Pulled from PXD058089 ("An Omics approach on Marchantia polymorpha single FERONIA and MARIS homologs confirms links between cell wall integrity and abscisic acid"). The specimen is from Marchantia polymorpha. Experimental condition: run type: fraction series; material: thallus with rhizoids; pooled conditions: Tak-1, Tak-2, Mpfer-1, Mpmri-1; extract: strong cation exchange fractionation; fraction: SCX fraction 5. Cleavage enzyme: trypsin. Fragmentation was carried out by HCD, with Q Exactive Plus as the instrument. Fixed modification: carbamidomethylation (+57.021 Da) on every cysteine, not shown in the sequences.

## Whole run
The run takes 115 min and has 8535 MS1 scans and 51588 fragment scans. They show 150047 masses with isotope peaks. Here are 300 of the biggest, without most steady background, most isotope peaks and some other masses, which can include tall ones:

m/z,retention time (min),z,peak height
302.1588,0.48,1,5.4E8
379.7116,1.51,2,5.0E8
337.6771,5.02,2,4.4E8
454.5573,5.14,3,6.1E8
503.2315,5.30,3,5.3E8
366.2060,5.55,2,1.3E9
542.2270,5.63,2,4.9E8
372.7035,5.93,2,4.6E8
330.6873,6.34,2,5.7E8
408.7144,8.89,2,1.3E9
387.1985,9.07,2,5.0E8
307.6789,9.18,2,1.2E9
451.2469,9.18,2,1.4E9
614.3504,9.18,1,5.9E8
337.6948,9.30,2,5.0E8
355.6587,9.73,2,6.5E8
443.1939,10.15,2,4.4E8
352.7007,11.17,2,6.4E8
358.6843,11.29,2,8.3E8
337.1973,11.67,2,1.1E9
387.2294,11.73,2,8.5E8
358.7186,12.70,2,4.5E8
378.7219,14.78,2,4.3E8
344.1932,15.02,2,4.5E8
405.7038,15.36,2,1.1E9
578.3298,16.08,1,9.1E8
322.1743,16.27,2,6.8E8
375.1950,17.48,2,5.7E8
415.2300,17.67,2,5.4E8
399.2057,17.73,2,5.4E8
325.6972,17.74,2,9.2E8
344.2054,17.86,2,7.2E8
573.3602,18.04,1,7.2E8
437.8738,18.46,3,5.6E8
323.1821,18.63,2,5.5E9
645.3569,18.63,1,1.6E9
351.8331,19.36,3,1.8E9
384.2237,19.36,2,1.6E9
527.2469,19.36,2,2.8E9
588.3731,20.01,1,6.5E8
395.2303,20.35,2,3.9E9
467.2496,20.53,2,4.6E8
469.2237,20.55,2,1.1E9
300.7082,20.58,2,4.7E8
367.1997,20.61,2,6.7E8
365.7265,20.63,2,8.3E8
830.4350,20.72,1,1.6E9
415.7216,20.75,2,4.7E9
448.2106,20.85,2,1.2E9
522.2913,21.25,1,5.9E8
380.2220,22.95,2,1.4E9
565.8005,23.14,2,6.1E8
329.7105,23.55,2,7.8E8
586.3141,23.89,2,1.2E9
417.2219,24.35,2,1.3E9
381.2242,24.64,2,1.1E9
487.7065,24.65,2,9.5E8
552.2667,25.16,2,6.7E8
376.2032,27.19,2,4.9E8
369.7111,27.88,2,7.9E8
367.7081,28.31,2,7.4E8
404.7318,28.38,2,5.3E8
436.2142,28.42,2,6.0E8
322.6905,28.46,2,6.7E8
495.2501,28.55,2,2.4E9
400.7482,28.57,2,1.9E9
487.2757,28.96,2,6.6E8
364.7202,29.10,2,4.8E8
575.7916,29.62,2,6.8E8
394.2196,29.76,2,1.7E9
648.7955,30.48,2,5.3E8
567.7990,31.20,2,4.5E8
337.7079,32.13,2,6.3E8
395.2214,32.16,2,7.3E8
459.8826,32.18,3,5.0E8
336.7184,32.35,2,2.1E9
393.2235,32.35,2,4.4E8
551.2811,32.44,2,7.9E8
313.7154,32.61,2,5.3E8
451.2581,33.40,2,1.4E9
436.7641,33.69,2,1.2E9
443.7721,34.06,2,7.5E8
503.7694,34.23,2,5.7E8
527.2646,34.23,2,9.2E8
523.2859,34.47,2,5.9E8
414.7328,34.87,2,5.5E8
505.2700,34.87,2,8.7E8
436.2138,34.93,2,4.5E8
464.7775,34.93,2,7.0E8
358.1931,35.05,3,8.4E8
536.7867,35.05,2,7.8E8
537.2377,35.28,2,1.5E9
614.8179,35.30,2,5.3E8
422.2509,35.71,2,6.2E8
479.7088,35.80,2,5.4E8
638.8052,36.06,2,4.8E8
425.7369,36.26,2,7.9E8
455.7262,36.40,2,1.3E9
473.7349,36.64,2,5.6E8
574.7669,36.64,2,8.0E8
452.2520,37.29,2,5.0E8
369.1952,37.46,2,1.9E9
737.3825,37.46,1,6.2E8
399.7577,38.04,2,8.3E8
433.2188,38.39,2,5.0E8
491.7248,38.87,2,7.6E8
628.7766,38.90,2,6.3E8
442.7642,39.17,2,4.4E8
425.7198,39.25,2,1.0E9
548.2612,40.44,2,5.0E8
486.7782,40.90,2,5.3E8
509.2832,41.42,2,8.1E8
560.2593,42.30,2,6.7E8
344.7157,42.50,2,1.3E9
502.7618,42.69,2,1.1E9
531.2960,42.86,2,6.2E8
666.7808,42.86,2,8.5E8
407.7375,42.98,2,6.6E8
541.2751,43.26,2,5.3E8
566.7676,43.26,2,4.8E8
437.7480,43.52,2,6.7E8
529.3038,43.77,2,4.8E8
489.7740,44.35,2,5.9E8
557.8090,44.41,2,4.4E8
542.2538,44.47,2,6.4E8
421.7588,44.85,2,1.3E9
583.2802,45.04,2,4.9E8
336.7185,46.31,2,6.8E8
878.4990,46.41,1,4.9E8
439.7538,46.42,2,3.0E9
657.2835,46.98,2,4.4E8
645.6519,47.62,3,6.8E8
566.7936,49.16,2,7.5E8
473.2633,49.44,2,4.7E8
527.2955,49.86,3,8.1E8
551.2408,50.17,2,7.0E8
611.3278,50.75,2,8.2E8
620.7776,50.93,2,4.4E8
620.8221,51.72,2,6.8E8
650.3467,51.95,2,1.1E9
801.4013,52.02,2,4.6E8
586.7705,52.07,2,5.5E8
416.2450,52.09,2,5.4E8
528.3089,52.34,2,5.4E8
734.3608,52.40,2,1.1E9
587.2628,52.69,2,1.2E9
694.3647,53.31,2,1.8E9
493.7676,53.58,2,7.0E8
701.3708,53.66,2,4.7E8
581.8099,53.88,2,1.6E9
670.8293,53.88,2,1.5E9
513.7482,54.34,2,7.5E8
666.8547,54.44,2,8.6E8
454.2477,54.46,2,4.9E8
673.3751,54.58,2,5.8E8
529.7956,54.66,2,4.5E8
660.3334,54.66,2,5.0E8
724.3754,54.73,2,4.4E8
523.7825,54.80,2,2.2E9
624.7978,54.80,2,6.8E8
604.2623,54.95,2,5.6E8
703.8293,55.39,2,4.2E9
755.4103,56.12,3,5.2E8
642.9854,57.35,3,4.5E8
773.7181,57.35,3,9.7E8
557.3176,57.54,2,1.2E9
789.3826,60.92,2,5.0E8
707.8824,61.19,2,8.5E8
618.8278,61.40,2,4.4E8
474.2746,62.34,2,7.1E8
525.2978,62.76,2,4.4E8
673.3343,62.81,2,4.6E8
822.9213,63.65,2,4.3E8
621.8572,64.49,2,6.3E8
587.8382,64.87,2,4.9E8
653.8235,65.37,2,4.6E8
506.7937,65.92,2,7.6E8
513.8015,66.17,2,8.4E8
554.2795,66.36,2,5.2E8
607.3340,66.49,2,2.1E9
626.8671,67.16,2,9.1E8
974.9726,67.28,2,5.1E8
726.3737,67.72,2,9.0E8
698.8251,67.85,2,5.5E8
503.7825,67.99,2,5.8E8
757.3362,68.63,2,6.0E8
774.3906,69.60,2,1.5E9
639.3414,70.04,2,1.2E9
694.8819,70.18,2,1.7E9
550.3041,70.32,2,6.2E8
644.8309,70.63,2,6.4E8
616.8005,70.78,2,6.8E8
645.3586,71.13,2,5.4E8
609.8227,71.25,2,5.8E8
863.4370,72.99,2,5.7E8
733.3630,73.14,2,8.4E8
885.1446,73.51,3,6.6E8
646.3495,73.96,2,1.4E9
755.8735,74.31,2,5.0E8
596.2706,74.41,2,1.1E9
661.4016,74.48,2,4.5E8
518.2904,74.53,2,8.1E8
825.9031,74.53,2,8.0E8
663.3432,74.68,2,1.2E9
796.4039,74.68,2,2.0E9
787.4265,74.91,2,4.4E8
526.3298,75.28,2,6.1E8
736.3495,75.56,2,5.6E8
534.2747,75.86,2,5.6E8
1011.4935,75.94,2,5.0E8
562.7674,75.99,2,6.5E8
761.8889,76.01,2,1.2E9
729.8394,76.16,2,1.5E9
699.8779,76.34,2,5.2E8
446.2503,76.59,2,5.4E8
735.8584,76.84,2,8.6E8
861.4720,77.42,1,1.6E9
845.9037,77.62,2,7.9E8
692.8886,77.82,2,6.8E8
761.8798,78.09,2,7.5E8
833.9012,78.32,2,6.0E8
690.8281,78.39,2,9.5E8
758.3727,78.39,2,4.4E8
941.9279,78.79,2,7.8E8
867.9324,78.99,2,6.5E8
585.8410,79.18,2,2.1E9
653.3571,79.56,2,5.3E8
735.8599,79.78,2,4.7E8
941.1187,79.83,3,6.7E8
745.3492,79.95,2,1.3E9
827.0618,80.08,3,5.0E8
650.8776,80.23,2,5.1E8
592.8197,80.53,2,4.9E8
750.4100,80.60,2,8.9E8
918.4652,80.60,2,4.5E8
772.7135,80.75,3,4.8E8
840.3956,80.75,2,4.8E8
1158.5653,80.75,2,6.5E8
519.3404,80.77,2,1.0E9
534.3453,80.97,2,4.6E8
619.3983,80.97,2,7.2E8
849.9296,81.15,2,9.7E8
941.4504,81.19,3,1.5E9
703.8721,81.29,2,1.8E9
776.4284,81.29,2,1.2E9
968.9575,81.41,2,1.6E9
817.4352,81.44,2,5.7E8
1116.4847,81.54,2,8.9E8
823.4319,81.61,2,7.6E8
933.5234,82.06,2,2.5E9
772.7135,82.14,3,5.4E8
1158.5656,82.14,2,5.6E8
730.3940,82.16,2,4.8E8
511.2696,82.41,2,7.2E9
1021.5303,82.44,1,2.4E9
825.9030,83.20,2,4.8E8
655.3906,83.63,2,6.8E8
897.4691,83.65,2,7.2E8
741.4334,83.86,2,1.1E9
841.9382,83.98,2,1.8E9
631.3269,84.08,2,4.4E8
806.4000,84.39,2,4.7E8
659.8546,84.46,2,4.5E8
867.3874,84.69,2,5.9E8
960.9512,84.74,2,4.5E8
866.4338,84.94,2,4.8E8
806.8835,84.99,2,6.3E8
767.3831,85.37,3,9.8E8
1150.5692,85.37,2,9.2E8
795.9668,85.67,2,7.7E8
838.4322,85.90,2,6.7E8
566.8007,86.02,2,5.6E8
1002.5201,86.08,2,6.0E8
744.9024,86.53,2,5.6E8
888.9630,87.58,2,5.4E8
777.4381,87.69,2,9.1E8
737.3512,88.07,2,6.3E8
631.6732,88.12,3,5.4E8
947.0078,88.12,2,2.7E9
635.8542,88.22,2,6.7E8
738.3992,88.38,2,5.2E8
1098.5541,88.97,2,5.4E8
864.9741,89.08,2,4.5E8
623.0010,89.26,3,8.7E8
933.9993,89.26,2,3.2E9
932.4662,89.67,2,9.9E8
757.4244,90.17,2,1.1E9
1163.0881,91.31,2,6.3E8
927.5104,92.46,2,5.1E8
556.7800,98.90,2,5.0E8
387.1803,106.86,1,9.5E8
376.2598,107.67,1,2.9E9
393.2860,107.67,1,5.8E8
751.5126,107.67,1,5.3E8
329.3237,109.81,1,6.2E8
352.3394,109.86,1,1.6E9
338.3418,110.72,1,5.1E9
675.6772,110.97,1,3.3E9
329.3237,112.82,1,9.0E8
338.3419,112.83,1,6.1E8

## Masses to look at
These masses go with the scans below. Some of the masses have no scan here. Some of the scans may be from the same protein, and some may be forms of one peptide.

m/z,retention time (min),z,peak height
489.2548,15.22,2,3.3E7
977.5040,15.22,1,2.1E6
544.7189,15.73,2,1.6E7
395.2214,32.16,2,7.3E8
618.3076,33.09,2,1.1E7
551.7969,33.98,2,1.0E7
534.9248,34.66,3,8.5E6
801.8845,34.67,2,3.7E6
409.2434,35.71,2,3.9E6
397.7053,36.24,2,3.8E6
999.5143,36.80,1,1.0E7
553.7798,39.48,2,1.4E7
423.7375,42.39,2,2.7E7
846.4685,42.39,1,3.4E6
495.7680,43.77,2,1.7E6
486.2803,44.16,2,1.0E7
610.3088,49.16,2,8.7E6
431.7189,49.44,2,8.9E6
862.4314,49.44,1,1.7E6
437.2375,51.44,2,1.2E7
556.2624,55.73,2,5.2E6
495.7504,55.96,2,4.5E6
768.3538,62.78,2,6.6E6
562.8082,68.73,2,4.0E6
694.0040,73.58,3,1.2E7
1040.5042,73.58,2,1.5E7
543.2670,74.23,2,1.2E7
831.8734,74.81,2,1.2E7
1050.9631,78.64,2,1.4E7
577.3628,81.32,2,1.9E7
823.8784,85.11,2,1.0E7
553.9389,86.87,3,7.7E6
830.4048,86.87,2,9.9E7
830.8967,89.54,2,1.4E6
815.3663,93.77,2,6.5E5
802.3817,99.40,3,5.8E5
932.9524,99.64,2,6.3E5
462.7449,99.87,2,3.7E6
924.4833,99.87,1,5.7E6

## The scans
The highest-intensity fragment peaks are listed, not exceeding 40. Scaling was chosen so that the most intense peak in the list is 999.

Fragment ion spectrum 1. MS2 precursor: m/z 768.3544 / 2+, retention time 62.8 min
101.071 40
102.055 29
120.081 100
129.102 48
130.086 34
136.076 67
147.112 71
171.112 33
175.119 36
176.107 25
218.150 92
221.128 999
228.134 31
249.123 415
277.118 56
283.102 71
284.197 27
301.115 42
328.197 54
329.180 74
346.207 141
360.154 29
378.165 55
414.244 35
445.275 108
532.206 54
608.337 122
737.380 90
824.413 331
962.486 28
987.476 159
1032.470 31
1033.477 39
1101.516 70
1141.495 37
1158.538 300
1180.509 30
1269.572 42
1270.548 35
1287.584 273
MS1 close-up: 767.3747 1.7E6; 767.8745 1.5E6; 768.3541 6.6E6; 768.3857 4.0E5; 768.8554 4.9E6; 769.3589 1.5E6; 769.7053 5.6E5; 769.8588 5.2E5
Top hit: TFEGNYSEYVQAK (confidence 99%)
Source protein: ABC transporter domain-containing protein (AXG93_531s1050, A0A176VQF0)
Annotated peaks:
ion	m/z
Q immonium	101.071
E immonium	102.055
F immonium	120.081
y1-H2O+	129.102
y1-NH3+	130.086
Y immonium	136.076
y1+	147.112
y2+	218.150
a2+	221.128
int(VQ)	228.134
b2+	249.123
int(FE)	277.118
int(EGN-H2O)	283.102
int(EGN)	301.115
y3-H2O+	328.197
y3-NH3+	329.180
y3+	346.207
b3-H2O+	360.154
b3+	378.165
y4+	445.275
b5-NH3+	532.206
y5+	608.337
y6+	737.380
y7+	824.413
y8+	987.476
y9+	1101.516
y10+	1158.538
y11-H2O+	1269.572
y11-NH3+	1270.548
y11+	1287.584

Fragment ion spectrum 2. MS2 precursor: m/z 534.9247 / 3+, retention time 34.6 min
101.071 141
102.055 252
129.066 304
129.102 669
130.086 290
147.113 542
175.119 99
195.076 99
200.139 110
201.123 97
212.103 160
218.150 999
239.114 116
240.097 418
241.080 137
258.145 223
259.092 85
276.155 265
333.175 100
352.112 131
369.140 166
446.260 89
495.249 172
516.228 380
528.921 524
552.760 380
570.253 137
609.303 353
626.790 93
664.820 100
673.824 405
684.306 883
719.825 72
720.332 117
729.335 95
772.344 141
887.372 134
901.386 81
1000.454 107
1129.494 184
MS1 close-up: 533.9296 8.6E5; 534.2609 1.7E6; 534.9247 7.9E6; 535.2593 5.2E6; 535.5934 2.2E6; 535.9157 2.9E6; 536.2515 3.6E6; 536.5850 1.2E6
Top hit: QQELDREEELDAK (confidence 99%)
Source protein: ABC transporter domain-containing protein (AXG93_531s1050, A0A176VQF0)
Annotated peaks:
ion	m/z
a1+	101.071
E immonium	102.055
y1-H2O+	129.102
y1-NH3+	130.086
y1+	147.113
y2-H2O+	200.139
y2-NH3+	201.123
y2+	218.150
b2-H2O+	239.114
b2-NH3+	240.097
int(EE-H2O)	241.080
int(EE)	259.092
y3+	333.175
b3-NH3+	369.140
y4+	446.260
y8++	495.249
p-H2O+++	528.921
y9++	552.760
b9-H2O++	570.253
y10++	609.303
b10-H2O++	626.790
y11-H2O++	664.820
y11++	673.824
b11-H2O++	684.306
b12-H2O++	719.825
b12-H2O++ 13C	720.332
y12-NH3++	729.335

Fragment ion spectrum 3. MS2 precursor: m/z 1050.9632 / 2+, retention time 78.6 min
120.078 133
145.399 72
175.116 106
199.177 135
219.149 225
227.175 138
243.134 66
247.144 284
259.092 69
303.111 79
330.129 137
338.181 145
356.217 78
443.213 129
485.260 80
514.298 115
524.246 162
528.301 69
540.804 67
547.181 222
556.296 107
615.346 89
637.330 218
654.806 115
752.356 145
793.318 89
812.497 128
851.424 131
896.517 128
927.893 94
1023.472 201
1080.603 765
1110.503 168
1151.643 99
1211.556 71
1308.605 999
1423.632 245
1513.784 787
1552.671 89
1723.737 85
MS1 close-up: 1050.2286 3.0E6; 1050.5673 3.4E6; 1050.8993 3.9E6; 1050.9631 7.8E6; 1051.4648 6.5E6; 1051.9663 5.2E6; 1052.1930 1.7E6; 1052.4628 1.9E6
Top hit: FVMGNEDPTSGDVDLGEYR (confidence 99%)
Source protein: ABC transporter domain-containing protein (AXG93_531s1050, A0A176VQF0)
Annotated peaks:
ion	m/z
F immonium	120.078
a2+	219.149
b2+	247.144
int(MGN)	303.111
int(DVD)	330.129
y2+	338.181
int(DVDL)	443.213
y4+	524.246
y5+	637.330
y12++	654.806
y6+	752.356
b7+	793.318
y7+	851.424
y17++	927.893
y9+	1023.472
y10+	1110.503
y11+	1211.556
y12+	1308.605
y13+	1423.632
y14+	1552.671
y16+	1723.737

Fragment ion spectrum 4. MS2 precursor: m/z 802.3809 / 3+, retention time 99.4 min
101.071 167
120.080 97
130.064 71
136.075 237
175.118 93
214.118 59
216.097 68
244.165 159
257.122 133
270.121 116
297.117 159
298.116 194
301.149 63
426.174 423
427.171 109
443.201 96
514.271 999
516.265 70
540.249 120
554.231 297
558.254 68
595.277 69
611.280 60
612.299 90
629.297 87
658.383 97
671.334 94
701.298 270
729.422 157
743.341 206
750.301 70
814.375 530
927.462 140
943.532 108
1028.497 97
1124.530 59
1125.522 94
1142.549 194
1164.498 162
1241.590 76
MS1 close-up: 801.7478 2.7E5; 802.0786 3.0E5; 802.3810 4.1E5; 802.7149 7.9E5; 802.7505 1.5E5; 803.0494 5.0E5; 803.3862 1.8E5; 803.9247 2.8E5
Top hit: [Gln->pyro-Glu]-QWQQFYSNVVNTLANDPGNAR (confidence 99%)
Source protein: GDSL esterase/lipase (AXG93_1504s1270, A0A176VNT9)
Annotated peaks:
ion	m/z
Q immonium	101.071
F immonium	120.080
Y immonium	136.075
y1+	175.118
int(NV)	214.118
int(NT)	216.097
int(QQ)	257.122
a2+	270.121
b2+	298.116
int(SNV)	301.149
b3+	426.174
int(WQQ)	443.201
y5+	514.271
b4+	554.231
y6-H2O+	611.280
y12-H2O++	612.299
y6+	629.297
b5+	701.298
y7+	743.341
y8+	814.375
y9+	927.462
y10+	1028.497
y11-H2O+	1124.530
y11-NH3+	1125.522
y11+	1142.549
b9+	1164.498

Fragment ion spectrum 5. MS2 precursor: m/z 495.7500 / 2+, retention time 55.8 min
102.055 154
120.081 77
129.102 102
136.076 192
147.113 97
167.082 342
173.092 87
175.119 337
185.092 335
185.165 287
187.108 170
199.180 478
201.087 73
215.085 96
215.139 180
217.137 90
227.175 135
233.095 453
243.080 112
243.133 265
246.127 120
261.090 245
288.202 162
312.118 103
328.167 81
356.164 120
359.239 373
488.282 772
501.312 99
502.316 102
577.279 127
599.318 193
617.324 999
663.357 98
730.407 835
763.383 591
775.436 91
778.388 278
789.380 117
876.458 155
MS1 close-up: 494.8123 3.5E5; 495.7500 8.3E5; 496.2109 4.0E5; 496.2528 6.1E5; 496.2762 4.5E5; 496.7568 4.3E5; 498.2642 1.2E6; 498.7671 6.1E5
Top hit: EMLEEALR (confidence 99%)
Source protein: ABC transporter domain-containing protein (AXG93_531s1050, A0A176VQF0)
Annotated peaks:
ion	m/z
a1+	102.055
int(EA-CO)	173.092
y1+	175.119
int(EA)	201.087
int(LE-CO)	215.139
a2+	233.095
b2-H2O+	243.080
int(LE)	243.133
b2+	261.090
y2+	288.202
b3-H2O+	356.164
y3+	359.239
y4+	488.282
y5-H2O+	599.318
y5+	617.324
y6+	730.407

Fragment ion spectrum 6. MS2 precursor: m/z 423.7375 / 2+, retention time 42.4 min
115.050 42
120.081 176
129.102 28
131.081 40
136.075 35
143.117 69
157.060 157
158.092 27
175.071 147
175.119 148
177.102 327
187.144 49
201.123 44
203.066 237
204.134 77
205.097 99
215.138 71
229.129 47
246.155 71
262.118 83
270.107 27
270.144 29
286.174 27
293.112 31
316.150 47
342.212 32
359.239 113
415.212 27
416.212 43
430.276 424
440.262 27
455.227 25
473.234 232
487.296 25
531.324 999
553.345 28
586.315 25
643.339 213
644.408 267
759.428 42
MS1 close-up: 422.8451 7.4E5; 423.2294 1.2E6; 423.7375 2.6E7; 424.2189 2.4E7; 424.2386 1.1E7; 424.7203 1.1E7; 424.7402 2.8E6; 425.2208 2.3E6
Top hit: SDITALAR (confidence 99%)
Source protein: CBS domain-containing protein (Mp_7g16670, A0AAF6C0F8)
Annotated peaks:
ion	m/z
y1-NH3+	158.092
a2+	175.071
y1+	175.119
int(IT-CO)	187.144
b2+	203.066
int(IT)	215.138
y2-NH3+	229.129
y2+	246.155
int(ITA)	286.174
b3+	316.150
y3-NH3+	342.212
y3+	359.239
y4+	430.276
y5+	531.324
y6+	644.408
y7+	759.428
Likely interfering peptide: GFGIGPDGK/2 at m/z 424.22, with y2+ 204.134, b2+ 205.097, b3+ 262.118, y4+ 416.212, y5+ 473.234, y6+ 586.315, y7+ 643.339

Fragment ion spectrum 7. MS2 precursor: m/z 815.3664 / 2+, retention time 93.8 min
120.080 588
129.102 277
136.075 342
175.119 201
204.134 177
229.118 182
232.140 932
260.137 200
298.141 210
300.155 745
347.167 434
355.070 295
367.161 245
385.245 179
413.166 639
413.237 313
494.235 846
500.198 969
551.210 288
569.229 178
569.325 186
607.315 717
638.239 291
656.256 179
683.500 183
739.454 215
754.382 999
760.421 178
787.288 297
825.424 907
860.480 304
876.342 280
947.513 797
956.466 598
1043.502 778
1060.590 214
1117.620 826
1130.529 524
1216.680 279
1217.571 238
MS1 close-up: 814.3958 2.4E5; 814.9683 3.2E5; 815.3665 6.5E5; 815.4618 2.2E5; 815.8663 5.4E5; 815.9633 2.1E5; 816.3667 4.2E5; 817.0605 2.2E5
Top hit: [Gln->pyro-Glu]-QSVDSSSMAFLFDGR (confidence 99%)
Source protein: Small ubiquitin-related modifier (AXG93_4324s1380, A0A176W1D5)
Annotated peaks:
ion	m/z
F immonium	120.080
y1+	175.119
y2+	232.140
b3+	298.141
y3+	347.167
b4+	413.166
y4+	494.235
b5+	500.198
y5+	607.315
b7-H2O+	656.256
y6+	754.382
b8-H2O+	787.288
y7+	825.424
b9+	876.342
y8+	956.466
y9+	1043.502
y10+	1130.529
y11+	1217.571

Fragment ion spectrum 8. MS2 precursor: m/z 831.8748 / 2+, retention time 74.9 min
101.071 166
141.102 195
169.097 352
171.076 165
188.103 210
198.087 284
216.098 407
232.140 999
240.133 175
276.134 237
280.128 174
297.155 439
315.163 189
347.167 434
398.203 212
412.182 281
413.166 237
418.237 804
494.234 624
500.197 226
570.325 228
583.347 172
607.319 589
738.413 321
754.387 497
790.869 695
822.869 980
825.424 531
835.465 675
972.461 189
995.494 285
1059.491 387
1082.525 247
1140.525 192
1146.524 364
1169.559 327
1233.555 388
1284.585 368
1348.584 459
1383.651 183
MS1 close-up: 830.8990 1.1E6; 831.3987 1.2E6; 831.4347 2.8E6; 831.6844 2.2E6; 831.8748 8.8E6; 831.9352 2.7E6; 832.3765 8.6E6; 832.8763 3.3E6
Against scan 7, the neutral mass is about 33.02 Da heavier. The peaks in common include that scan's y2+, y3+, y4+, y5+, y6+ and y7+.
Top hit: QSVDSSSM[Oxidation]AFLFDGR (confidence 99%)
Source protein: Small ubiquitin-related modifier (AXG93_4324s1380, A0A176W1D5)
Annotated peaks:
ion	m/z
a1+	101.071
a2+	188.103
b2-H2O+	198.087
b2+	216.098
y2+	232.140
b3-H2O+	297.155
b3+	315.163
y3+	347.167
b4-H2O+	412.182
b4-NH3+	413.166
y4+	494.234
b5-NH3+	500.197
y5+	607.319
y6+	754.387
p-H2O++	822.869
y7+	825.424
y8+	972.461
y9-CH4SO+	995.494
y9+	1059.491
y10-CH4SO+	1082.525
y10+	1146.524
y11-CH4SO+	1169.559
y11+	1233.555
y12-CH4SO+	1284.585
y12+	1348.584
y13-CH4SO+	1383.651

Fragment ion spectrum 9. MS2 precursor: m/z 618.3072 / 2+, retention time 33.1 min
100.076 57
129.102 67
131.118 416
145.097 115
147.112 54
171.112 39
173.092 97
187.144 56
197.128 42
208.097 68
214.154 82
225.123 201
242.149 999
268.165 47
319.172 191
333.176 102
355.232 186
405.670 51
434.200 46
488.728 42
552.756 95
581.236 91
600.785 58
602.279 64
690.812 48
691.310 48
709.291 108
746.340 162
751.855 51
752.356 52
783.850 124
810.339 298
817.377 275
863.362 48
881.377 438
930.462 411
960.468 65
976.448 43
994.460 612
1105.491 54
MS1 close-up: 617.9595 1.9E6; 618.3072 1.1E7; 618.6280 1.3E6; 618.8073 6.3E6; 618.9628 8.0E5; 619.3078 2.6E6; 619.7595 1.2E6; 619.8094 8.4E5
Top hit: LQLATQM[Oxidation]DGSR (confidence 99%)
Source protein: CBS domain-containing protein (Mp_7g16670, A0AAF6C0F8)
Annotated peaks:
ion	m/z
int(AT-CO)	145.097
int(AT)	173.092
a2+	214.154
b2-NH3+	225.123
b2+	242.149
y3+	319.172
b3+	355.232
y7++	405.670
y4+	434.200
y9-H2O++	488.728
y10-H2O++	552.756
y5+	581.236
y6+	709.291
y7-CH4SO+	746.340
y7+	810.339
y8-CH4SO+	817.377
y8-H2O+	863.362
y8+	881.377
y9-CH4SO+	930.462
y9-H2O+	976.448
y9+	994.460
y10-NH3+	1105.491

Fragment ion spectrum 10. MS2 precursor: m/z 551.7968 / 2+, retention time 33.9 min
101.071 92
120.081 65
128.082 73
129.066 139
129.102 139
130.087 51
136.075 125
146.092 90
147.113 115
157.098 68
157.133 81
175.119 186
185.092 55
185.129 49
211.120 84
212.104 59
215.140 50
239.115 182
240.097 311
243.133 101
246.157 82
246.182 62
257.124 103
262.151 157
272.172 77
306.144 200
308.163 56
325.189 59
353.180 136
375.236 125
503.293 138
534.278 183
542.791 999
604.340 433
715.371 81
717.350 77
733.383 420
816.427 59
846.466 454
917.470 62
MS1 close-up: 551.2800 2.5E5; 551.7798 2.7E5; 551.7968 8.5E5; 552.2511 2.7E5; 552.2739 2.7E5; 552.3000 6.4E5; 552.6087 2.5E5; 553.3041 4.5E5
Top hit: QQLETQLSR (confidence 99%)
Source protein: DUF7906 domain-containing protein (AXG93_167s1320, A0A176WPR9)
Annotated peaks:
ion	m/z
a1+	101.071
y1+	175.119
int(LE-CO)	215.140
b2-H2O+	239.115
b2-NH3+	240.097
int(LE)	243.133
b2+	257.124
y2+	262.151
b3-NH3+	353.180
y3+	375.236
y4+	503.293
p-H2O++	542.791
y5+	604.340
y6-H2O+	715.371
y6+	733.383
y7+	846.466

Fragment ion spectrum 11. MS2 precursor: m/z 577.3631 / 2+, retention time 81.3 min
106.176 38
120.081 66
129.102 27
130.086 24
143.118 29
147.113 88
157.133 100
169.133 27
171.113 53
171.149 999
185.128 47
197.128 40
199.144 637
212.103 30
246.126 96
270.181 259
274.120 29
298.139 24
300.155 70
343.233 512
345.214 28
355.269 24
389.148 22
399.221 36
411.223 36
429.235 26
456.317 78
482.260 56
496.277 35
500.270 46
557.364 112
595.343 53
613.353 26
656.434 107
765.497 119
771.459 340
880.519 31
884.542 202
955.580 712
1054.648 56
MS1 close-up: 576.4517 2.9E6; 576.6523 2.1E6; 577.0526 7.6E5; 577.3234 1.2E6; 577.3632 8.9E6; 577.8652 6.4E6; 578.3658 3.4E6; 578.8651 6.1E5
Top hit: VVALDVTLPVK (confidence 99%)
Source protein: CBS domain-containing protein (Mp_7g16670, A0AAF6C0F8)
Annotated peaks:
ion	m/z
y1-H2O+	129.102
y1-NH3+	130.086
int(VA-CO)	143.118
y1+	147.113
int(AL-CO)	157.133
int(PV-CO)	169.133
int(VA)	171.113
a2+	171.149
int(AL)	185.128
int(PV)	197.128
b2+	199.144
b3+	270.181
int(ALD)	300.155
y3+	343.233
int(VALD)	399.221
int(LDVT)	429.235
y4+	456.317
y5+	557.364
y6+	656.434
y7+	771.459
y8+	884.542
y9+	955.580
y10+	1054.648

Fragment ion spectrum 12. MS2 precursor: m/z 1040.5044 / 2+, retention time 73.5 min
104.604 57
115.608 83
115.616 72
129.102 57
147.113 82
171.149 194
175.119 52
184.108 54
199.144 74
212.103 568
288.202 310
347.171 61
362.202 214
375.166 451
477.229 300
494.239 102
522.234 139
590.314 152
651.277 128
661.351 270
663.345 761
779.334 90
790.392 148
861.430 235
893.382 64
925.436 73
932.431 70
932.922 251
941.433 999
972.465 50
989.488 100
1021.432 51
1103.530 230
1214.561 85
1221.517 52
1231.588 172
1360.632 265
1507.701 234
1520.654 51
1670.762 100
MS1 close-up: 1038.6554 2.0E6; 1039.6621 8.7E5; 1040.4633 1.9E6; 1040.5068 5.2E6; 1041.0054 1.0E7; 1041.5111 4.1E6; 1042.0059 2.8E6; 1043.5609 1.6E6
Top hit: VVPNYFEQNQAEALDSQK (confidence 99%)
Source protein: ABC transporter domain-containing protein (AXG93_531s1050, A0A176VQF0)
Annotated peaks:
ion	m/z
y1-H2O+	129.102
y1+	147.113
a2+	171.149
int(PN-CO)	184.108
b2+	199.144
int(PN)	212.103
y3+	362.202
int(PNY)	375.166
y4+	477.229
int(PNYF)	522.234
y5+	590.314
int(PNYFE)	651.277
y6+	661.351
int(PNYFEQ)	779.334
y7+	790.392
y8+	861.430
y16-H2O++	932.431
y16-NH3++	932.922
y16++	941.433
y9-NH3+	972.465
y9+	989.488
y10+	1103.530
y11-NH3+	1214.561
y11+	1231.588
y12+	1360.632
y13+	1507.701
y14+	1670.762

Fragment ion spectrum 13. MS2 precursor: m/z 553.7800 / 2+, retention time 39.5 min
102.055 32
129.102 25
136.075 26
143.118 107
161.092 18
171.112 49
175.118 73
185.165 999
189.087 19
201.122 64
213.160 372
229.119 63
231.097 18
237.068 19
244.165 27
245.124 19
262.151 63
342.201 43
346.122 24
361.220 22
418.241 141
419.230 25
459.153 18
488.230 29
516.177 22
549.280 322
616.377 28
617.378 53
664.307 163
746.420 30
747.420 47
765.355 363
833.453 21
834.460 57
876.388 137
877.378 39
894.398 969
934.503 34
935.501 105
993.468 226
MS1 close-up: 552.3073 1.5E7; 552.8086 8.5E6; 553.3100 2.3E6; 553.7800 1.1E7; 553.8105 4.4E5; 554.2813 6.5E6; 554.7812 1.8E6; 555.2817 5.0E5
Top hit: IVETDMGVSR (confidence 99%)
Source protein: ABC transporter domain-containing protein (AXG93_531s1050, A0A176VQF0)
Annotated peaks:
ion	m/z
E immonium	102.055
y1+	175.118
a2+	185.165
int(VE-CO)	201.122
b2+	213.160
int(VE)	229.119
int(ET)	231.097
y2-NH3+	245.124
y2+	262.151
b3+	342.201
int(ETD)	346.122
y3+	361.220
y4+	418.241
y9-H2O++	488.230
y5+	549.280
y6+	664.307
y7+	765.355
y8-H2O+	876.388
y8-NH3+	877.378
y8+	894.398
y9+	993.468

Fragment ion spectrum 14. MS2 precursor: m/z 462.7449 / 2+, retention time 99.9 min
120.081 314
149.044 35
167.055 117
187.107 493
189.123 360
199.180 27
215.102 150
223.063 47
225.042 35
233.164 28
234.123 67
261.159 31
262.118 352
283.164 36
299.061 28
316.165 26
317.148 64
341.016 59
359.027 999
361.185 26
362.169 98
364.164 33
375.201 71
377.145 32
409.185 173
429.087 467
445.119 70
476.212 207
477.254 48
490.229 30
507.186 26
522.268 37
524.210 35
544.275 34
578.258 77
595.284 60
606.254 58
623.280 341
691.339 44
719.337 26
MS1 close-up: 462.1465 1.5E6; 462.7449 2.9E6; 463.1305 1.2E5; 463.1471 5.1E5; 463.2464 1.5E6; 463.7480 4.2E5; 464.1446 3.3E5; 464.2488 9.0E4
Top hit: DVFNFLLG (confidence 98%)
Source protein: CBS domain-containing protein (Mp_7g16670, A0AAF6C0F8)
Annotated peaks:
ion	m/z
F immonium	120.081
a2+	187.107
y2+	189.123
b2+	215.102
int(VFN)	361.185
b3+	362.169
int(NFL)	375.201
int(FNF)	409.185
b4+	476.212
int(FNFL)	522.268
a5+	595.284
b5-NH3+	606.254
b5+	623.280
b6-NH3+	719.337

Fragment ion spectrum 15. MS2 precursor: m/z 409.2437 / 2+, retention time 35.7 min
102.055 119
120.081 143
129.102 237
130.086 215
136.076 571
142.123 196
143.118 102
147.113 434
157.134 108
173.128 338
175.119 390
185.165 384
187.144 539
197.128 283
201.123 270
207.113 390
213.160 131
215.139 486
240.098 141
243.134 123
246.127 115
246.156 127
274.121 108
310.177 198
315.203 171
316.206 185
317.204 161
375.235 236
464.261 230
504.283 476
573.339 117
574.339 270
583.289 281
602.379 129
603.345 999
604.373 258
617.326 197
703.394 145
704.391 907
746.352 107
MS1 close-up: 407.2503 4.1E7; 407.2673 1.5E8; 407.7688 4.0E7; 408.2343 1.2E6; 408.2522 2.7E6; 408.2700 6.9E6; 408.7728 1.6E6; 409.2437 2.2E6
Top hit: ITVEVTR (confidence 90%)
Source protein: DUF7906 domain-containing protein (AXG93_167s1320, A0A176WPR9)
Annotated peaks:
ion	m/z
E immonium	102.055
y1+	175.119
a2+	187.144
b2-H2O+	197.128
b2+	215.139
y3+	375.235
y5+	603.345
y6+	704.391

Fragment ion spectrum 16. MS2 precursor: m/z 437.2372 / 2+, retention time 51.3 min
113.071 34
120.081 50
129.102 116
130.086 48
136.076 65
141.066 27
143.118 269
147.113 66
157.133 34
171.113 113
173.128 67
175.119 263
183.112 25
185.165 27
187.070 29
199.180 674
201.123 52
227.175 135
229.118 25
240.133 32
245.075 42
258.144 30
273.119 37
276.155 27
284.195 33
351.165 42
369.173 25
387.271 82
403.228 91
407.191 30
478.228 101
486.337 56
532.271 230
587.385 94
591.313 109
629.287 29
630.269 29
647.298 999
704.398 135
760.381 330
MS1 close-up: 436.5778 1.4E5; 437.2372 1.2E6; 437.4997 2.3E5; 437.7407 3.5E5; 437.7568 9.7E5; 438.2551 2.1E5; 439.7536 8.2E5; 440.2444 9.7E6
Top hit: LLDELDR (confidence 95%)
Source protein: ABC transporter domain-containing protein (AXG93_531s1050, A0A176VQF0)
Annotated peaks:
ion	m/z
y1+	175.119
a2+	199.180
int(LD-CO)	201.123
b2+	227.175
int(LD)	229.118
int(DE)	245.075
y2-NH3+	273.119
y3+	403.228
y4+	532.271
y5-H2O+	629.287
y5-NH3+	630.269
y5+	647.298
y6+	760.381
Likely interfering peptide: AVILAMEK/2 at m/z 437.76, with y1+ 147.113, b2+ 171.113, y2+ 276.155, b3+ 284.195, y4+ 478.228, y5+ 591.313, y6+ 704.398

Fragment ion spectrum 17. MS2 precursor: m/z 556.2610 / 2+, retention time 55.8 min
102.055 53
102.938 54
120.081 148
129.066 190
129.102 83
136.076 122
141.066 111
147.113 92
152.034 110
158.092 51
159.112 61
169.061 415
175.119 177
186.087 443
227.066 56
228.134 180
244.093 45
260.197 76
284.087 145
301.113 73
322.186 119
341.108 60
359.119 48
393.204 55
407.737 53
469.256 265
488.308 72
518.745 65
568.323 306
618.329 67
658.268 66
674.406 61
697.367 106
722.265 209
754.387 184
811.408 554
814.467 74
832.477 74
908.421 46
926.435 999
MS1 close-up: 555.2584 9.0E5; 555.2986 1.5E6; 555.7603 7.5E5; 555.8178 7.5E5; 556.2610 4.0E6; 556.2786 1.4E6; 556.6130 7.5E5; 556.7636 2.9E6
Top hit: GQDGGEVFFR (confidence 99%)
Source protein: Small ubiquitin-related modifier (AXG93_4324s1380, A0A176W1D5)
Annotated peaks:
ion	m/z
E immonium	102.055
F immonium	120.081
a2+	158.092
b2-NH3+	169.061
y1+	175.119
b2+	186.087
int(QD)	244.093
b3-NH3+	284.087
b3+	301.113
y2+	322.186
b4-NH3+	341.108
int(DGGE)	359.119
y3+	469.256
y9-H2O++	518.745
y4+	568.323
y5+	697.367
y6+	754.387
y7+	811.408
y8-H2O+	908.421
y8+	926.435
Likely interfering peptide: KM[Oxidation]SDEDIGTSVVELK/3 at m/z 556.28, with y1+ 147.113, y2+ 260.197, y4+ 488.308, y6+ 674.406, b6+ 722.265, y8+ 832.477

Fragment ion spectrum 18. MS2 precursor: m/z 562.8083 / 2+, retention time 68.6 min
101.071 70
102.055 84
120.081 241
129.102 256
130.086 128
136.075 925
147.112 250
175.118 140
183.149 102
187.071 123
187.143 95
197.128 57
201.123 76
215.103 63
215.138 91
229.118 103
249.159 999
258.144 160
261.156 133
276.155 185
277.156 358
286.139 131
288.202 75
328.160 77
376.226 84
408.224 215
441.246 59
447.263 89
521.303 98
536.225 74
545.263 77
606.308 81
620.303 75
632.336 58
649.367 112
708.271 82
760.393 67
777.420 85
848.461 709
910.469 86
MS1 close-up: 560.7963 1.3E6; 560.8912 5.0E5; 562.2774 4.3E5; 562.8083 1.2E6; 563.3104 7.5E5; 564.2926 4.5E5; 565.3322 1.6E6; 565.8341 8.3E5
Top hit: YIAQQIFGGK (confidence 99%)
Source protein: GDSL esterase/lipase (AXG93_1504s1270, A0A176VNT9)
Annotated peaks:
ion	m/z
Q immonium	101.071
F immonium	120.081
y1-H2O+	129.102
y1-NH3+	130.086
Y immonium	136.075
y1+	147.112
a2+	249.159
y3+	261.156
b2+	277.156
int(AQQ)	328.160
y4+	408.224
int(IAQQ)	441.246
y5+	521.303
y6-NH3+	632.336
y6+	649.367
y7-NH3+	760.393
y7+	777.420
y8+	848.461

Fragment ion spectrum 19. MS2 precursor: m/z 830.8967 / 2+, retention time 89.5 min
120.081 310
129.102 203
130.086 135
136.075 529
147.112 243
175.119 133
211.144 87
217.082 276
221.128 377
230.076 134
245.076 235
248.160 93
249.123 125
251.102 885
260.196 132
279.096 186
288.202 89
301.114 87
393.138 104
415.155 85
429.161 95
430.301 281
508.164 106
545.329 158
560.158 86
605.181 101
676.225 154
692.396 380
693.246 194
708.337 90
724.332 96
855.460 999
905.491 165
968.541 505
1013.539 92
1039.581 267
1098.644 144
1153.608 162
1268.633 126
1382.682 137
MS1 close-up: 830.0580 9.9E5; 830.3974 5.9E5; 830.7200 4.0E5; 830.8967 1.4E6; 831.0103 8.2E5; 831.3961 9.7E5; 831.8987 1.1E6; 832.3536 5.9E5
Top hit: DYNDNAIYFN[Deamidated]GLLK (confidence 99%)
Source protein: GDSL esterase/lipase (AXG93_1504s1270, A0A176VNT9)
Annotated peaks:
ion	m/z
F immonium	120.081
y1-H2O+	129.102
y1-NH3+	130.086
Y immonium	136.075
y1+	147.112
int(ND)	230.076
a2+	251.102
y2+	260.196
b2+	279.096
int(DNA)	301.114
b3+	393.138
int(NDNA)	415.155
y4+	430.301
b4+	508.164
y5+	545.329
b5-NH3+	605.181
b6-NH3+	676.225
y6+	692.396
b6+	693.246
y7+	855.460
y8+	968.541
y9+	1039.581
y12+	1382.682

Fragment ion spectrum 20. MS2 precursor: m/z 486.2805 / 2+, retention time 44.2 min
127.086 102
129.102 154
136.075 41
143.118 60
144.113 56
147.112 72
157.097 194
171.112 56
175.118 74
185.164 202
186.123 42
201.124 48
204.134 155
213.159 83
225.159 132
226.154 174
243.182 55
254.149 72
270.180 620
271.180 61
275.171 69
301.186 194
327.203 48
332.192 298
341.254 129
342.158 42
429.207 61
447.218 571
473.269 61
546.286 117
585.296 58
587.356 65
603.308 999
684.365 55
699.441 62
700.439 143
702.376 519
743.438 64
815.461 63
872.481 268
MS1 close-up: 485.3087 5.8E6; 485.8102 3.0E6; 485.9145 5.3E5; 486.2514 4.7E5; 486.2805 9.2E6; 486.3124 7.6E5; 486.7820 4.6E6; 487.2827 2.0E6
Top hit: VGLVGVN[Deamidated]GAGK (confidence 99%)
Source protein: ABC transporter domain-containing protein (AXG93_531s1050, A0A176VQF0)
Annotated peaks:
ion	m/z
a2+	129.102
int(GL-CO)	143.118
y1+	147.112
b2+	157.097
int(GL)	171.112
int(LV-CO)	185.164
y2-H2O+	186.123
y2+	204.134
int(LV)	213.159
b3+	270.180
y3+	275.171
int(GLVG)	327.203
y4+	332.192
y5+	447.218
y6+	546.286
y7+	603.308
y8+	702.376
y9+	815.461
y10+	872.481

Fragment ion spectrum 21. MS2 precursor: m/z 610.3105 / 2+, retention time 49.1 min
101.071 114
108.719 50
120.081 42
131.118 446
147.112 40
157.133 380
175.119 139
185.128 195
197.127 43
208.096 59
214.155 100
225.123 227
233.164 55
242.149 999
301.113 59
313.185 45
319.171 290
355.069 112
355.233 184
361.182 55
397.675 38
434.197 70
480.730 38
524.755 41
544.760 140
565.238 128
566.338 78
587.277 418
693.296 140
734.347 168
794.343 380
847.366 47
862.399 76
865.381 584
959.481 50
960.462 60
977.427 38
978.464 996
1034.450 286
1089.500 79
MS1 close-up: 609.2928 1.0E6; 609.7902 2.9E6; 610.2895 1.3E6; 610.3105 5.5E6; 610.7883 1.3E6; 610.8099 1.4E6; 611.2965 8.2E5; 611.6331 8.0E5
Relative to scan 9, this peptide measures about 15.99 Da lighter. Shared peaks include that scan's b2+, b3+, y3+ and y4+. Moved by the same mass, divided by the ion's charge: scan 9's y5+ to 565.238, y6+ to 693.296, y7+ to 794.343, y7++ to 397.675, y8+ to 865.381.
Top hit: LQLATQMDGSR (confidence 99%)
Source protein: CBS domain-containing protein (Mp_7g16670, A0AAF6C0F8)
Annotated peaks:
ion	m/z
Q immonium	101.071
y1+	175.119
a2+	214.155
b2-NH3+	225.123
b2+	242.149
int(QLA)	313.185
y3+	319.171
b3+	355.233
y7++	397.675
y4+	434.197
y9-H2O++	480.730
y10-H2O++	544.760
y5+	565.238
y6+	693.296
y7+	794.343
y8-H2O+	847.366
y8+	865.381
y9-H2O+	960.462
y9+	978.464
y10-NH3+	1089.500
Likely interfering peptide: ALGDQFPEGER/2 at m/z 609.79, with b2+ 185.128, y3+ 361.182, y5+ 587.277, y6+ 734.347, y7+ 862.399, y8+ 977.427, y9+ 1034.450

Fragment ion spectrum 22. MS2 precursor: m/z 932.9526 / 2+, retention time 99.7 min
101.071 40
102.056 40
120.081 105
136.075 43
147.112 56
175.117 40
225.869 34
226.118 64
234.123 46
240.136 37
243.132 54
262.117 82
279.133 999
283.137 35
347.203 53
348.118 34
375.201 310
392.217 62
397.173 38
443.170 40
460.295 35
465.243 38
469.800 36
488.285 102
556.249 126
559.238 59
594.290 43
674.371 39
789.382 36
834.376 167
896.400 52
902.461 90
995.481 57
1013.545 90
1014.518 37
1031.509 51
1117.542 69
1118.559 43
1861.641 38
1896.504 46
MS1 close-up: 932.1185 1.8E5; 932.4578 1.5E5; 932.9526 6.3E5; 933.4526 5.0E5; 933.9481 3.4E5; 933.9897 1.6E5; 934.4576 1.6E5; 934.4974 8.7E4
Top hit: NFLIWDIEPQGCLPY (confidence 99%)
Source protein: GDSL esterase/lipase (AXG93_1504s1270, A0A176VNT9)
Annotated peaks:
ion	m/z
Q immonium	101.071
E immonium	102.056
F immonium	120.081
Y immonium	136.075
int(PQ)	226.118
a2+	234.123
int(IE)	243.132
b2+	262.117
y2+	279.133
int(PQG)	283.137
a3+	347.203
b3+	375.201
y3+	392.217
int(PQGC)	443.170
b4+	488.285
int(PQGCL)	556.249
b5+	674.371
b6+	789.382
y7+	834.376
b7+	902.461
b8+	1031.509

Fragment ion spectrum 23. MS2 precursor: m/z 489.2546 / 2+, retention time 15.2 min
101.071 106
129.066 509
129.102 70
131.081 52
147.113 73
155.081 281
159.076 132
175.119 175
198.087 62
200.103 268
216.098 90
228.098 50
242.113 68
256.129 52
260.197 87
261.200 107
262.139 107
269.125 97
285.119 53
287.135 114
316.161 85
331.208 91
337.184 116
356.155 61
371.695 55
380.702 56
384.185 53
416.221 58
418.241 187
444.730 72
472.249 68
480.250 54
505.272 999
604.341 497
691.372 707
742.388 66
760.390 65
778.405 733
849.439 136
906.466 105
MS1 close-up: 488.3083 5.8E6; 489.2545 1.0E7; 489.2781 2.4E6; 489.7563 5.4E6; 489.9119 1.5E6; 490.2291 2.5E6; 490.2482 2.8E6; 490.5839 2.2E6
Top hit: AGASSVSSGVR (confidence 99%)
Source protein: ABC transporter domain-containing protein (AXG93_531s1050, A0A176VQF0)
Annotated peaks:
ion	m/z
a2+	101.071
b2+	129.066
int(AS-CO)	131.081
int(AS)	159.076
y1+	175.119
int(GAS-H2O)	198.087
b3+	200.103
int(GAS)	216.098
b4-H2O+	269.125
b4+	287.135
y3+	331.208
y7-H2O++	337.184
b5-H2O+	356.155
y8-H2O++	380.702
y9-H2O++	416.221
y4+	418.241
y10-H2O++	444.730
p-H2O++	480.250
y5+	505.272
y6+	604.341
y7+	691.372
y8-H2O+	760.390
y8+	778.405
y9+	849.439
y10+	906.466

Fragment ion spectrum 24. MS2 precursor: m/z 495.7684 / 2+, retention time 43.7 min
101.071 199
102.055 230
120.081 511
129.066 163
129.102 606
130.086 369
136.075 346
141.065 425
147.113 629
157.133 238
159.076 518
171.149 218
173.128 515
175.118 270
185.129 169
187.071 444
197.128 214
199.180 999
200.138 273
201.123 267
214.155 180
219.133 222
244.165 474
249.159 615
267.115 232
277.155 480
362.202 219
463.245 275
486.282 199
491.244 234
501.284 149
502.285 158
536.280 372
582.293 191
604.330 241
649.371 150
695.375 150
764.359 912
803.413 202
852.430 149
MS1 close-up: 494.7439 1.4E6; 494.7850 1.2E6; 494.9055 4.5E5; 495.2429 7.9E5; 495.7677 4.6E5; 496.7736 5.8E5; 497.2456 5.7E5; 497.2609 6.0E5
Top hit: LICIEAGSK (confidence 99%)
Source protein: CBS domain-containing protein (Mp_7g16670, A0AAF6C0F8)
Annotated peaks:
ion	m/z
E immonium	102.055
y1-H2O+	129.102
y1-NH3+	130.086
y1+	147.113
a2+	199.180
y4+	362.202
y5+	491.244
y6+	604.330
y7+	764.359

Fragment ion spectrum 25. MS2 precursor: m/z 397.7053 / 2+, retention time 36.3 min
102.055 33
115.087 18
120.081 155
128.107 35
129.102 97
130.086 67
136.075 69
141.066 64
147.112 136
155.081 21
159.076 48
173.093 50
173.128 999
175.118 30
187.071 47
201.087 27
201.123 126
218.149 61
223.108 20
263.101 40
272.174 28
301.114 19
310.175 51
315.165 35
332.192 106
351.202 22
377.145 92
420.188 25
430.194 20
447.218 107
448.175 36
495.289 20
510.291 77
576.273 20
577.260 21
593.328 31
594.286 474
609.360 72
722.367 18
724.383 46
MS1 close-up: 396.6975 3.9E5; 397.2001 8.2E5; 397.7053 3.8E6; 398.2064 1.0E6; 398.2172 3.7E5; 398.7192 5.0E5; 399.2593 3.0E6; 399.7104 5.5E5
Top hit: SLFDNAK (confidence 99%)
Source protein: ABC transporter domain-containing protein (AXG93_531s1050, A0A176VQF0)
Annotated peaks:
ion	m/z
F immonium	120.081
y1-H2O+	129.102
y1-NH3+	130.086
y1+	147.112
a2+	173.128
b2+	201.123
y2+	218.149
int(FD)	263.101
int(DNA)	301.114
y3-NH3+	315.165
y3+	332.192
int(FDN)	377.145
y4-NH3+	430.194
y4+	447.218
y5-H2O+	576.273
b5+	577.260
y5+	594.286

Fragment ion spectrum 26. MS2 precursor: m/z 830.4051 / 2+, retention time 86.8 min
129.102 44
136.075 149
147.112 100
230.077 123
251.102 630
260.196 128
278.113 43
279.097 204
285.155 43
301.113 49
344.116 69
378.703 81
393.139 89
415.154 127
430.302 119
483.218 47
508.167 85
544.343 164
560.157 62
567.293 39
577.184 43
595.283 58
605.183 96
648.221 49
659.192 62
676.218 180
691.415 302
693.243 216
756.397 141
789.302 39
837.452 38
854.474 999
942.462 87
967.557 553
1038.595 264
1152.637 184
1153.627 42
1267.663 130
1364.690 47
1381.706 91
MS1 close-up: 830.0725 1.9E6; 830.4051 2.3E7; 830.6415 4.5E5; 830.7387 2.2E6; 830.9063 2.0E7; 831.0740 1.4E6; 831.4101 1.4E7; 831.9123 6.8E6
Compared with scan 19, this peptide measures about 0.98 Da lighter. The peaks in common include that scan's b2+, b3+, b4+, b6+, y1+, y2+ and y4+. Moved by the same mass: scan 19's y5+ to 544.343, y6+ to 691.415, y7+ to 854.474, y8+ to 967.557, y9+ to 1038.595.
Top hit: DYNDNAIYFNGLLK (confidence 99%)
Source protein: GDSL esterase/lipase (AXG93_1504s1270, A0A176VNT9)
Annotated peaks:
ion	m/z
y1-H2O+	129.102
Y immonium	136.075
y1+	147.112
int(ND)	230.077
a2+	251.102
y2+	260.196
int(YN)	278.113
b2+	279.097
int(NGL)	285.155
int(DNA)	301.113
int(NDN)	344.116
b3+	393.139
int(NDNA)	415.154
y4+	430.302
b4+	508.167
y5+	544.343
b5-NH3+	605.183
b6-NH3+	676.218
y6+	691.415
b6+	693.243
b7-NH3+	789.302
y7-NH3+	837.452
y7+	854.474
y8+	967.557
y9+	1038.595
y10+	1152.637
y11+	1267.663
y12-NH3+	1364.690
y12+	1381.706

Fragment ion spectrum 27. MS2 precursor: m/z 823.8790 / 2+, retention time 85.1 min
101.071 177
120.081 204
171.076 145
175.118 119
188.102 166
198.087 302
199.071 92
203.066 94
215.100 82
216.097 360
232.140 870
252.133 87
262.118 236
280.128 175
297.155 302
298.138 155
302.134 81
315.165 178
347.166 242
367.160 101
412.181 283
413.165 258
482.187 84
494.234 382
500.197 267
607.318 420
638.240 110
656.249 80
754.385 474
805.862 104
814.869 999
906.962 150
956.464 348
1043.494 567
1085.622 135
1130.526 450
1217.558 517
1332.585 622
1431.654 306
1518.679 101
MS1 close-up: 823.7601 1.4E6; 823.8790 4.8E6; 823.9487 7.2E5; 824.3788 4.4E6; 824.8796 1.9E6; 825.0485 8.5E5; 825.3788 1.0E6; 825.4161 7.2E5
Against scan 8, the neutral mass is about 15.99 Da lighter. The peaks in common include scan 8's b2+, b3+, y2+, y3+, y4+, y5+ and y6+. Shifted by that mass: scan 8's y8+ to 956.464, y9+ to 1043.494, y10+ to 1130.526, y11+ to 1217.558, y12+ to 1332.585.
Top hit: QSVDSSSMAFLFDGR (confidence 99%)
Source protein: Small ubiquitin-related modifier (AXG93_4324s1380, A0A176W1D5)
Annotated peaks:
ion	m/z
a1+	101.071
F immonium	120.081
y1+	175.118
a2+	188.102
b2-H2O+	198.087
b2-NH3+	199.071
int(DS)	203.066
int(VD)	215.100
b2+	216.097
y2+	232.140
b3-H2O+	297.155
b3-NH3+	298.138
int(SVD)	302.134
b3+	315.165
y3+	347.166
b4-H2O+	412.181
b4-NH3+	413.165
y4+	494.234
b5-NH3+	500.197
y5+	607.318
y6+	754.385
p-H2O++	814.869
y8+	956.464
y9+	1043.494
y10+	1130.526
y11+	1217.558
y12+	1332.585
y13+	1431.654
y14+	1518.679

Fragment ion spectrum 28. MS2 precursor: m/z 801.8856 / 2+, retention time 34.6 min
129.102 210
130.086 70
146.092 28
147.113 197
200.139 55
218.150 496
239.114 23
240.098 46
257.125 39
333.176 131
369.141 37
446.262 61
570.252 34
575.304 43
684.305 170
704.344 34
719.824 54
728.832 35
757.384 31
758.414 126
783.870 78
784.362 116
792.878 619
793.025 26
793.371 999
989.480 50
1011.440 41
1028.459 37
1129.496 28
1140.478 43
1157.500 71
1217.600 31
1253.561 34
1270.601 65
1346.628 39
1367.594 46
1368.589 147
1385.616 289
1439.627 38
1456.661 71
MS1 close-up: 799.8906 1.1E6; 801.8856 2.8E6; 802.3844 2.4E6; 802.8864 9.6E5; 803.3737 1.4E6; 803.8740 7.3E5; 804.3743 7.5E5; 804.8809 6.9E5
Same neutral mass as scan 2, in a different charge state and at about the same time. The peaks in common include that scan's y1+, y2+, y3+ and y4+.
Top hit: QQELDREEELDAK (confidence 99%)
Source protein: ABC transporter domain-containing protein (AXG93_531s1050, A0A176VQF0)
Annotated peaks:
ion	m/z
y1-H2O+	129.102
y1-NH3+	130.086
y1+	147.113
y2-H2O+	200.139
y2+	218.150
b2-H2O+	239.114
b2-NH3+	240.098
b2+	257.125
y3+	333.176
b3-NH3+	369.141
y4+	446.262
b9-H2O++	570.252
y5+	575.304
b11-H2O++	684.305
y6+	704.344
b12-H2O++	719.824
b12++	728.832
p-H2O++	792.878
p-NH3++	793.371
y8+	989.480
b8-NH3+	1011.440
b8+	1028.459
b9-NH3+	1140.478
b9+	1157.500
y10+	1217.600
b10-NH3+	1253.561
b10+	1270.601
y11+	1346.628
b11-H2O+	1367.594
b11-NH3+	1368.589
b11+	1385.616
b12-NH3+	1439.627
b12+	1456.661

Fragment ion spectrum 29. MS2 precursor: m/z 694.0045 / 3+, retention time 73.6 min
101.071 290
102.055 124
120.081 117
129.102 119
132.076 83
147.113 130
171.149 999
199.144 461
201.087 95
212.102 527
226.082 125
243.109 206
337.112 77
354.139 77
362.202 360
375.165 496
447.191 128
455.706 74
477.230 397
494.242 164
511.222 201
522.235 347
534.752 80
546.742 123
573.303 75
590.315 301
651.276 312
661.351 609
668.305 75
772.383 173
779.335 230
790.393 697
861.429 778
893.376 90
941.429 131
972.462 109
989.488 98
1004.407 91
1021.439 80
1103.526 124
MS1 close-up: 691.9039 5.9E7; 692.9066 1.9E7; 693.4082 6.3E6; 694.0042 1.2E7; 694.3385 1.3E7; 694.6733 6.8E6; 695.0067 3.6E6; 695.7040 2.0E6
The same neutral mass as scan 12, in a different charge state and at about the same time. Shared peaks include that scan's y4+, y5+, y6+, y7+, y8+, y9+, y10+ and y16++.
Top hit: VVPNYFEQNQAEALDSQK (confidence 99%)
Source protein: ABC transporter domain-containing protein (AXG93_531s1050, A0A176VQF0)
Annotated peaks:
ion	m/z
Q immonium	101.071
E immonium	102.055
F immonium	120.081
y1-H2O+	129.102
y1+	147.113
a2+	171.149
b2+	199.144
int(AE)	201.087
int(PN)	212.102
int(QN)	243.109
y3+	362.202
int(PNY)	375.165
y4+	477.230
int(PNYF)	522.235
b5+	573.303
y5+	590.315
int(PNYFE)	651.276
y6+	661.351
y7-H2O+	772.383
int(PNYFEQ)	779.335
y7+	790.393
y8+	861.429
y16++	941.429
y9-NH3+	972.462
y9+	989.488
y10+	1103.526

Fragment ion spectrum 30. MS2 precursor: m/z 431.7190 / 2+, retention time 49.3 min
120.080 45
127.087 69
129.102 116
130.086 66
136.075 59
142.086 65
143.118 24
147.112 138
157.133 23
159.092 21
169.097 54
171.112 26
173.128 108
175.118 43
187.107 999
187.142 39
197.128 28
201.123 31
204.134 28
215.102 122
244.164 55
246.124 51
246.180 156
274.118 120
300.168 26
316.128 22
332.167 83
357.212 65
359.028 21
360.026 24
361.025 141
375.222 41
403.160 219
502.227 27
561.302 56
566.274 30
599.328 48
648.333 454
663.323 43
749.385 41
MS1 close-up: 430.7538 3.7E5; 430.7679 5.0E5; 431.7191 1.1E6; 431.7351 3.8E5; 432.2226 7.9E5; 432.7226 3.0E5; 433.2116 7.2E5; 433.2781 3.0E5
Top hit: DVSWEVK (confidence 99%)
Source protein: ABC transporter domain-containing protein (AXG93_531s1050, A0A176VQF0)
Annotated peaks:
ion	m/z
y1-H2O+	129.102
y1-NH3+	130.086
y1+	147.112
W immonium	159.092
a2+	187.107
b2+	215.102
int(SW-CO)	246.124
y2+	246.180
int(SW)	274.118
int(WE)	316.128
y3-H2O+	357.212
y3+	375.222
int(SWE)	403.160
int(VSWE)	502.227
y4+	561.302
y5+	648.333

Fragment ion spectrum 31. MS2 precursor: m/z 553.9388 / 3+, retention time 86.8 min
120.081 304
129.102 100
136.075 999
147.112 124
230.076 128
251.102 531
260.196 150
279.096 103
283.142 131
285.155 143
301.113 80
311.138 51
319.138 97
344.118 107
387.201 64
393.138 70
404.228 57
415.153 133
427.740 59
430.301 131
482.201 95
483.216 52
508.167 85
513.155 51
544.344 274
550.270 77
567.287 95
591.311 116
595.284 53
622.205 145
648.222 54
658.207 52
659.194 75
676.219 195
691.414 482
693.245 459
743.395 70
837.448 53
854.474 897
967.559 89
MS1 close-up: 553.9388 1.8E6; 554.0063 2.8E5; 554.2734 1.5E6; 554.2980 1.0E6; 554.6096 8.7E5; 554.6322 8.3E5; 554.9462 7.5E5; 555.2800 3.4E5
The same neutral mass as scan 26, at another charge and at about the same time. Recurring here: scan 26's b6+, y1+, y2+, y4+, y5+, y6+, y7+ and y8+.
Top hit: DYNDNAIYFNGLLK (confidence 99%)
Source protein: GDSL esterase/lipase (AXG93_1504s1270, A0A176VNT9)
Annotated peaks:
ion	m/z
F immonium	120.081
y1-H2O+	129.102
Y immonium	136.075
y1+	147.112
int(ND)	230.076
a2+	251.102
y2+	260.196
b2+	279.096
int(YF-CO)	283.142
int(NGL)	285.155
int(DNA)	301.113
int(YF)	311.138
int(FNG)	319.138
int(NDN)	344.118
b3+	393.138
int(NDNA)	415.153
y7++	427.740
y4+	430.301
int(YFNG)	482.201
b4+	508.167
y5+	544.344
b5+	622.205
b6-NH3+	676.219
y6+	691.414
b6+	693.245
y7-NH3+	837.448
y7+	854.474
y8+	967.559

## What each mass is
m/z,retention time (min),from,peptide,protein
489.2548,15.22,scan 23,AGASSVSSGVR,ABC transporter domain-containing protein (A0A176VQF0)
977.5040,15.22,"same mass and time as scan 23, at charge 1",AGASSVSSGVR,ABC transporter domain-containing protein (A0A176VQF0)
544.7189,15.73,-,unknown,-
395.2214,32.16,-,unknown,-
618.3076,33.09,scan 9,LQLATQM[Oxidation]DGSR,CBS domain-containing protein (A0AAF6C0F8)
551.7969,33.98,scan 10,QQLETQLSR,DUF7906 domain-containing protein (A0A176WPR9)
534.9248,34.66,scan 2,QQELDREEELDAK,ABC transporter domain-containing protein (A0A176VQF0)
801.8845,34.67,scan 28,QQELDREEELDAK,ABC transporter domain-containing protein (A0A176VQF0)
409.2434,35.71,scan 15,ITVEVTR,DUF7906 domain-containing protein (A0A176WPR9)
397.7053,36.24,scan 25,SLFDNAK,ABC transporter domain-containing protein (A0A176VQF0)
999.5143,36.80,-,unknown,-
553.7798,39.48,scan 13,IVETDMGVSR,ABC transporter domain-containing protein (A0A176VQF0)
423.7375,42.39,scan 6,SDITALAR,CBS domain-containing protein (A0AAF6C0F8)
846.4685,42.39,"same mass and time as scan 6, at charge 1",SDITALAR,CBS domain-containing protein (A0AAF6C0F8)
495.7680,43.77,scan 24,LICIEAGSK,CBS domain-containing protein (A0AAF6C0F8)
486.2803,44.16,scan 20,VGLVGVN[Deamidated]GAGK,ABC transporter domain-containing protein (A0A176VQF0)
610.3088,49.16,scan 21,LQLATQMDGSR,CBS domain-containing protein (A0AAF6C0F8)
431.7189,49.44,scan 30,DVSWEVK,ABC transporter domain-containing protein (A0A176VQF0)
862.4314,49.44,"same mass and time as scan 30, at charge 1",DVSWEVK,ABC transporter domain-containing protein (A0A176VQF0)
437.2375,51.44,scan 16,LLDELDR,ABC transporter domain-containing protein (A0A176VQF0)
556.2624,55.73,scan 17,GQDGGEVFFR,Small ubiquitin-related modifier (A0A176W1D5)
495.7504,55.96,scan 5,EMLEEALR,ABC transporter domain-containing protein (A0A176VQF0)
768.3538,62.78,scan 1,TFEGNYSEYVQAK,ABC transporter domain-containing protein (A0A176VQF0)
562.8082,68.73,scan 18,YIAQQIFGGK,GDSL esterase/lipase (A0A176VNT9)
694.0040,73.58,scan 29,VVPNYFEQNQAEALDSQK,ABC transporter domain-containing protein (A0A176VQF0)
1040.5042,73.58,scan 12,VVPNYFEQNQAEALDSQK,ABC transporter domain-containing protein (A0A176VQF0)
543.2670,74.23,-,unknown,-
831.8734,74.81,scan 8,QSVDSSSM[Oxidation]AFLFDGR,Small ubiquitin-related modifier (A0A176W1D5)
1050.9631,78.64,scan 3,FVMGNEDPTSGDVDLGEYR,ABC transporter domain-containing protein (A0A176VQF0)
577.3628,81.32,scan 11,VVALDVTLPVK,CBS domain-containing protein (A0AAF6C0F8)
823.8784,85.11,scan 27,QSVDSSSMAFLFDGR,Small ubiquitin-related modifier (A0A176W1D5)
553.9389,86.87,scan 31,DYNDNAIYFNGLLK,GDSL esterase/lipase (A0A176VNT9)
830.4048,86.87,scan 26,DYNDNAIYFNGLLK,GDSL esterase/lipase (A0A176VNT9)
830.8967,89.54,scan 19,DYNDNAIYFN[Deamidated]GLLK,GDSL esterase/lipase (A0A176VNT9)
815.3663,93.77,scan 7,[Gln->pyro-Glu]-QSVDSSSMAFLFDGR,Small ubiquitin-related modifier (A0A176W1D5)
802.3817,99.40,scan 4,[Gln->pyro-Glu]-QWQQFYSNVVNTLANDPGNAR,GDSL esterase/lipase (A0A176VNT9)
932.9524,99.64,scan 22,NFLIWDIEPQGCLPY,GDSL esterase/lipase (A0A176VNT9)
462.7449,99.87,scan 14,DVFNFLLG,CBS domain-containing protein (A0AAF6C0F8)
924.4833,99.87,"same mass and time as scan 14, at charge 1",DVFNFLLG,CBS domain-containing protein (A0AAF6C0F8)

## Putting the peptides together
- Scans 1, 2, 3, 5, 12, 13, 16, 20, 23, 25, 28, 29 and 30: 11 peptides of ABC transporter domain-containing protein (AXG93_531s1050, A0A176VQF0). These scans cover residues 263-273, 289-295, 300-310, 390-396, 500-522, 612-618, 643-679, 754-761 and 811-823 of its 866 residues.
- Scans 4, 18, 19, 22, 26 and 31: 4 peptides of GDSL esterase/lipase (AXG93_1504s1270, A0A176VNT9). These scans cover residues 129-149, 208-222, 242-255 and 350-359 of its 377 residues.
- Scans 6, 9, 11, 14, 21 and 24: 5 peptides of CBS domain-containing protein (Mp_7g16670, A0AAF6C0F8). These scans cover residues 194-204, 269-279, 417-424, 487-495 and 505-512 of its 512 residues.
- Scans 7, 8, 17 and 27: 2 peptides of Small ubiquitin-related modifier (AXG93_4324s1380, A0A176W1D5). These scans cover residues 35-44 and 62-76 of its 108 residues.
- Scans 10 and 15: 2 peptides of DUF7906 domain-containing protein (AXG93_167s1320, A0A176WPR9). These scans cover residues 124-132 and 159-165 of its 703 residues.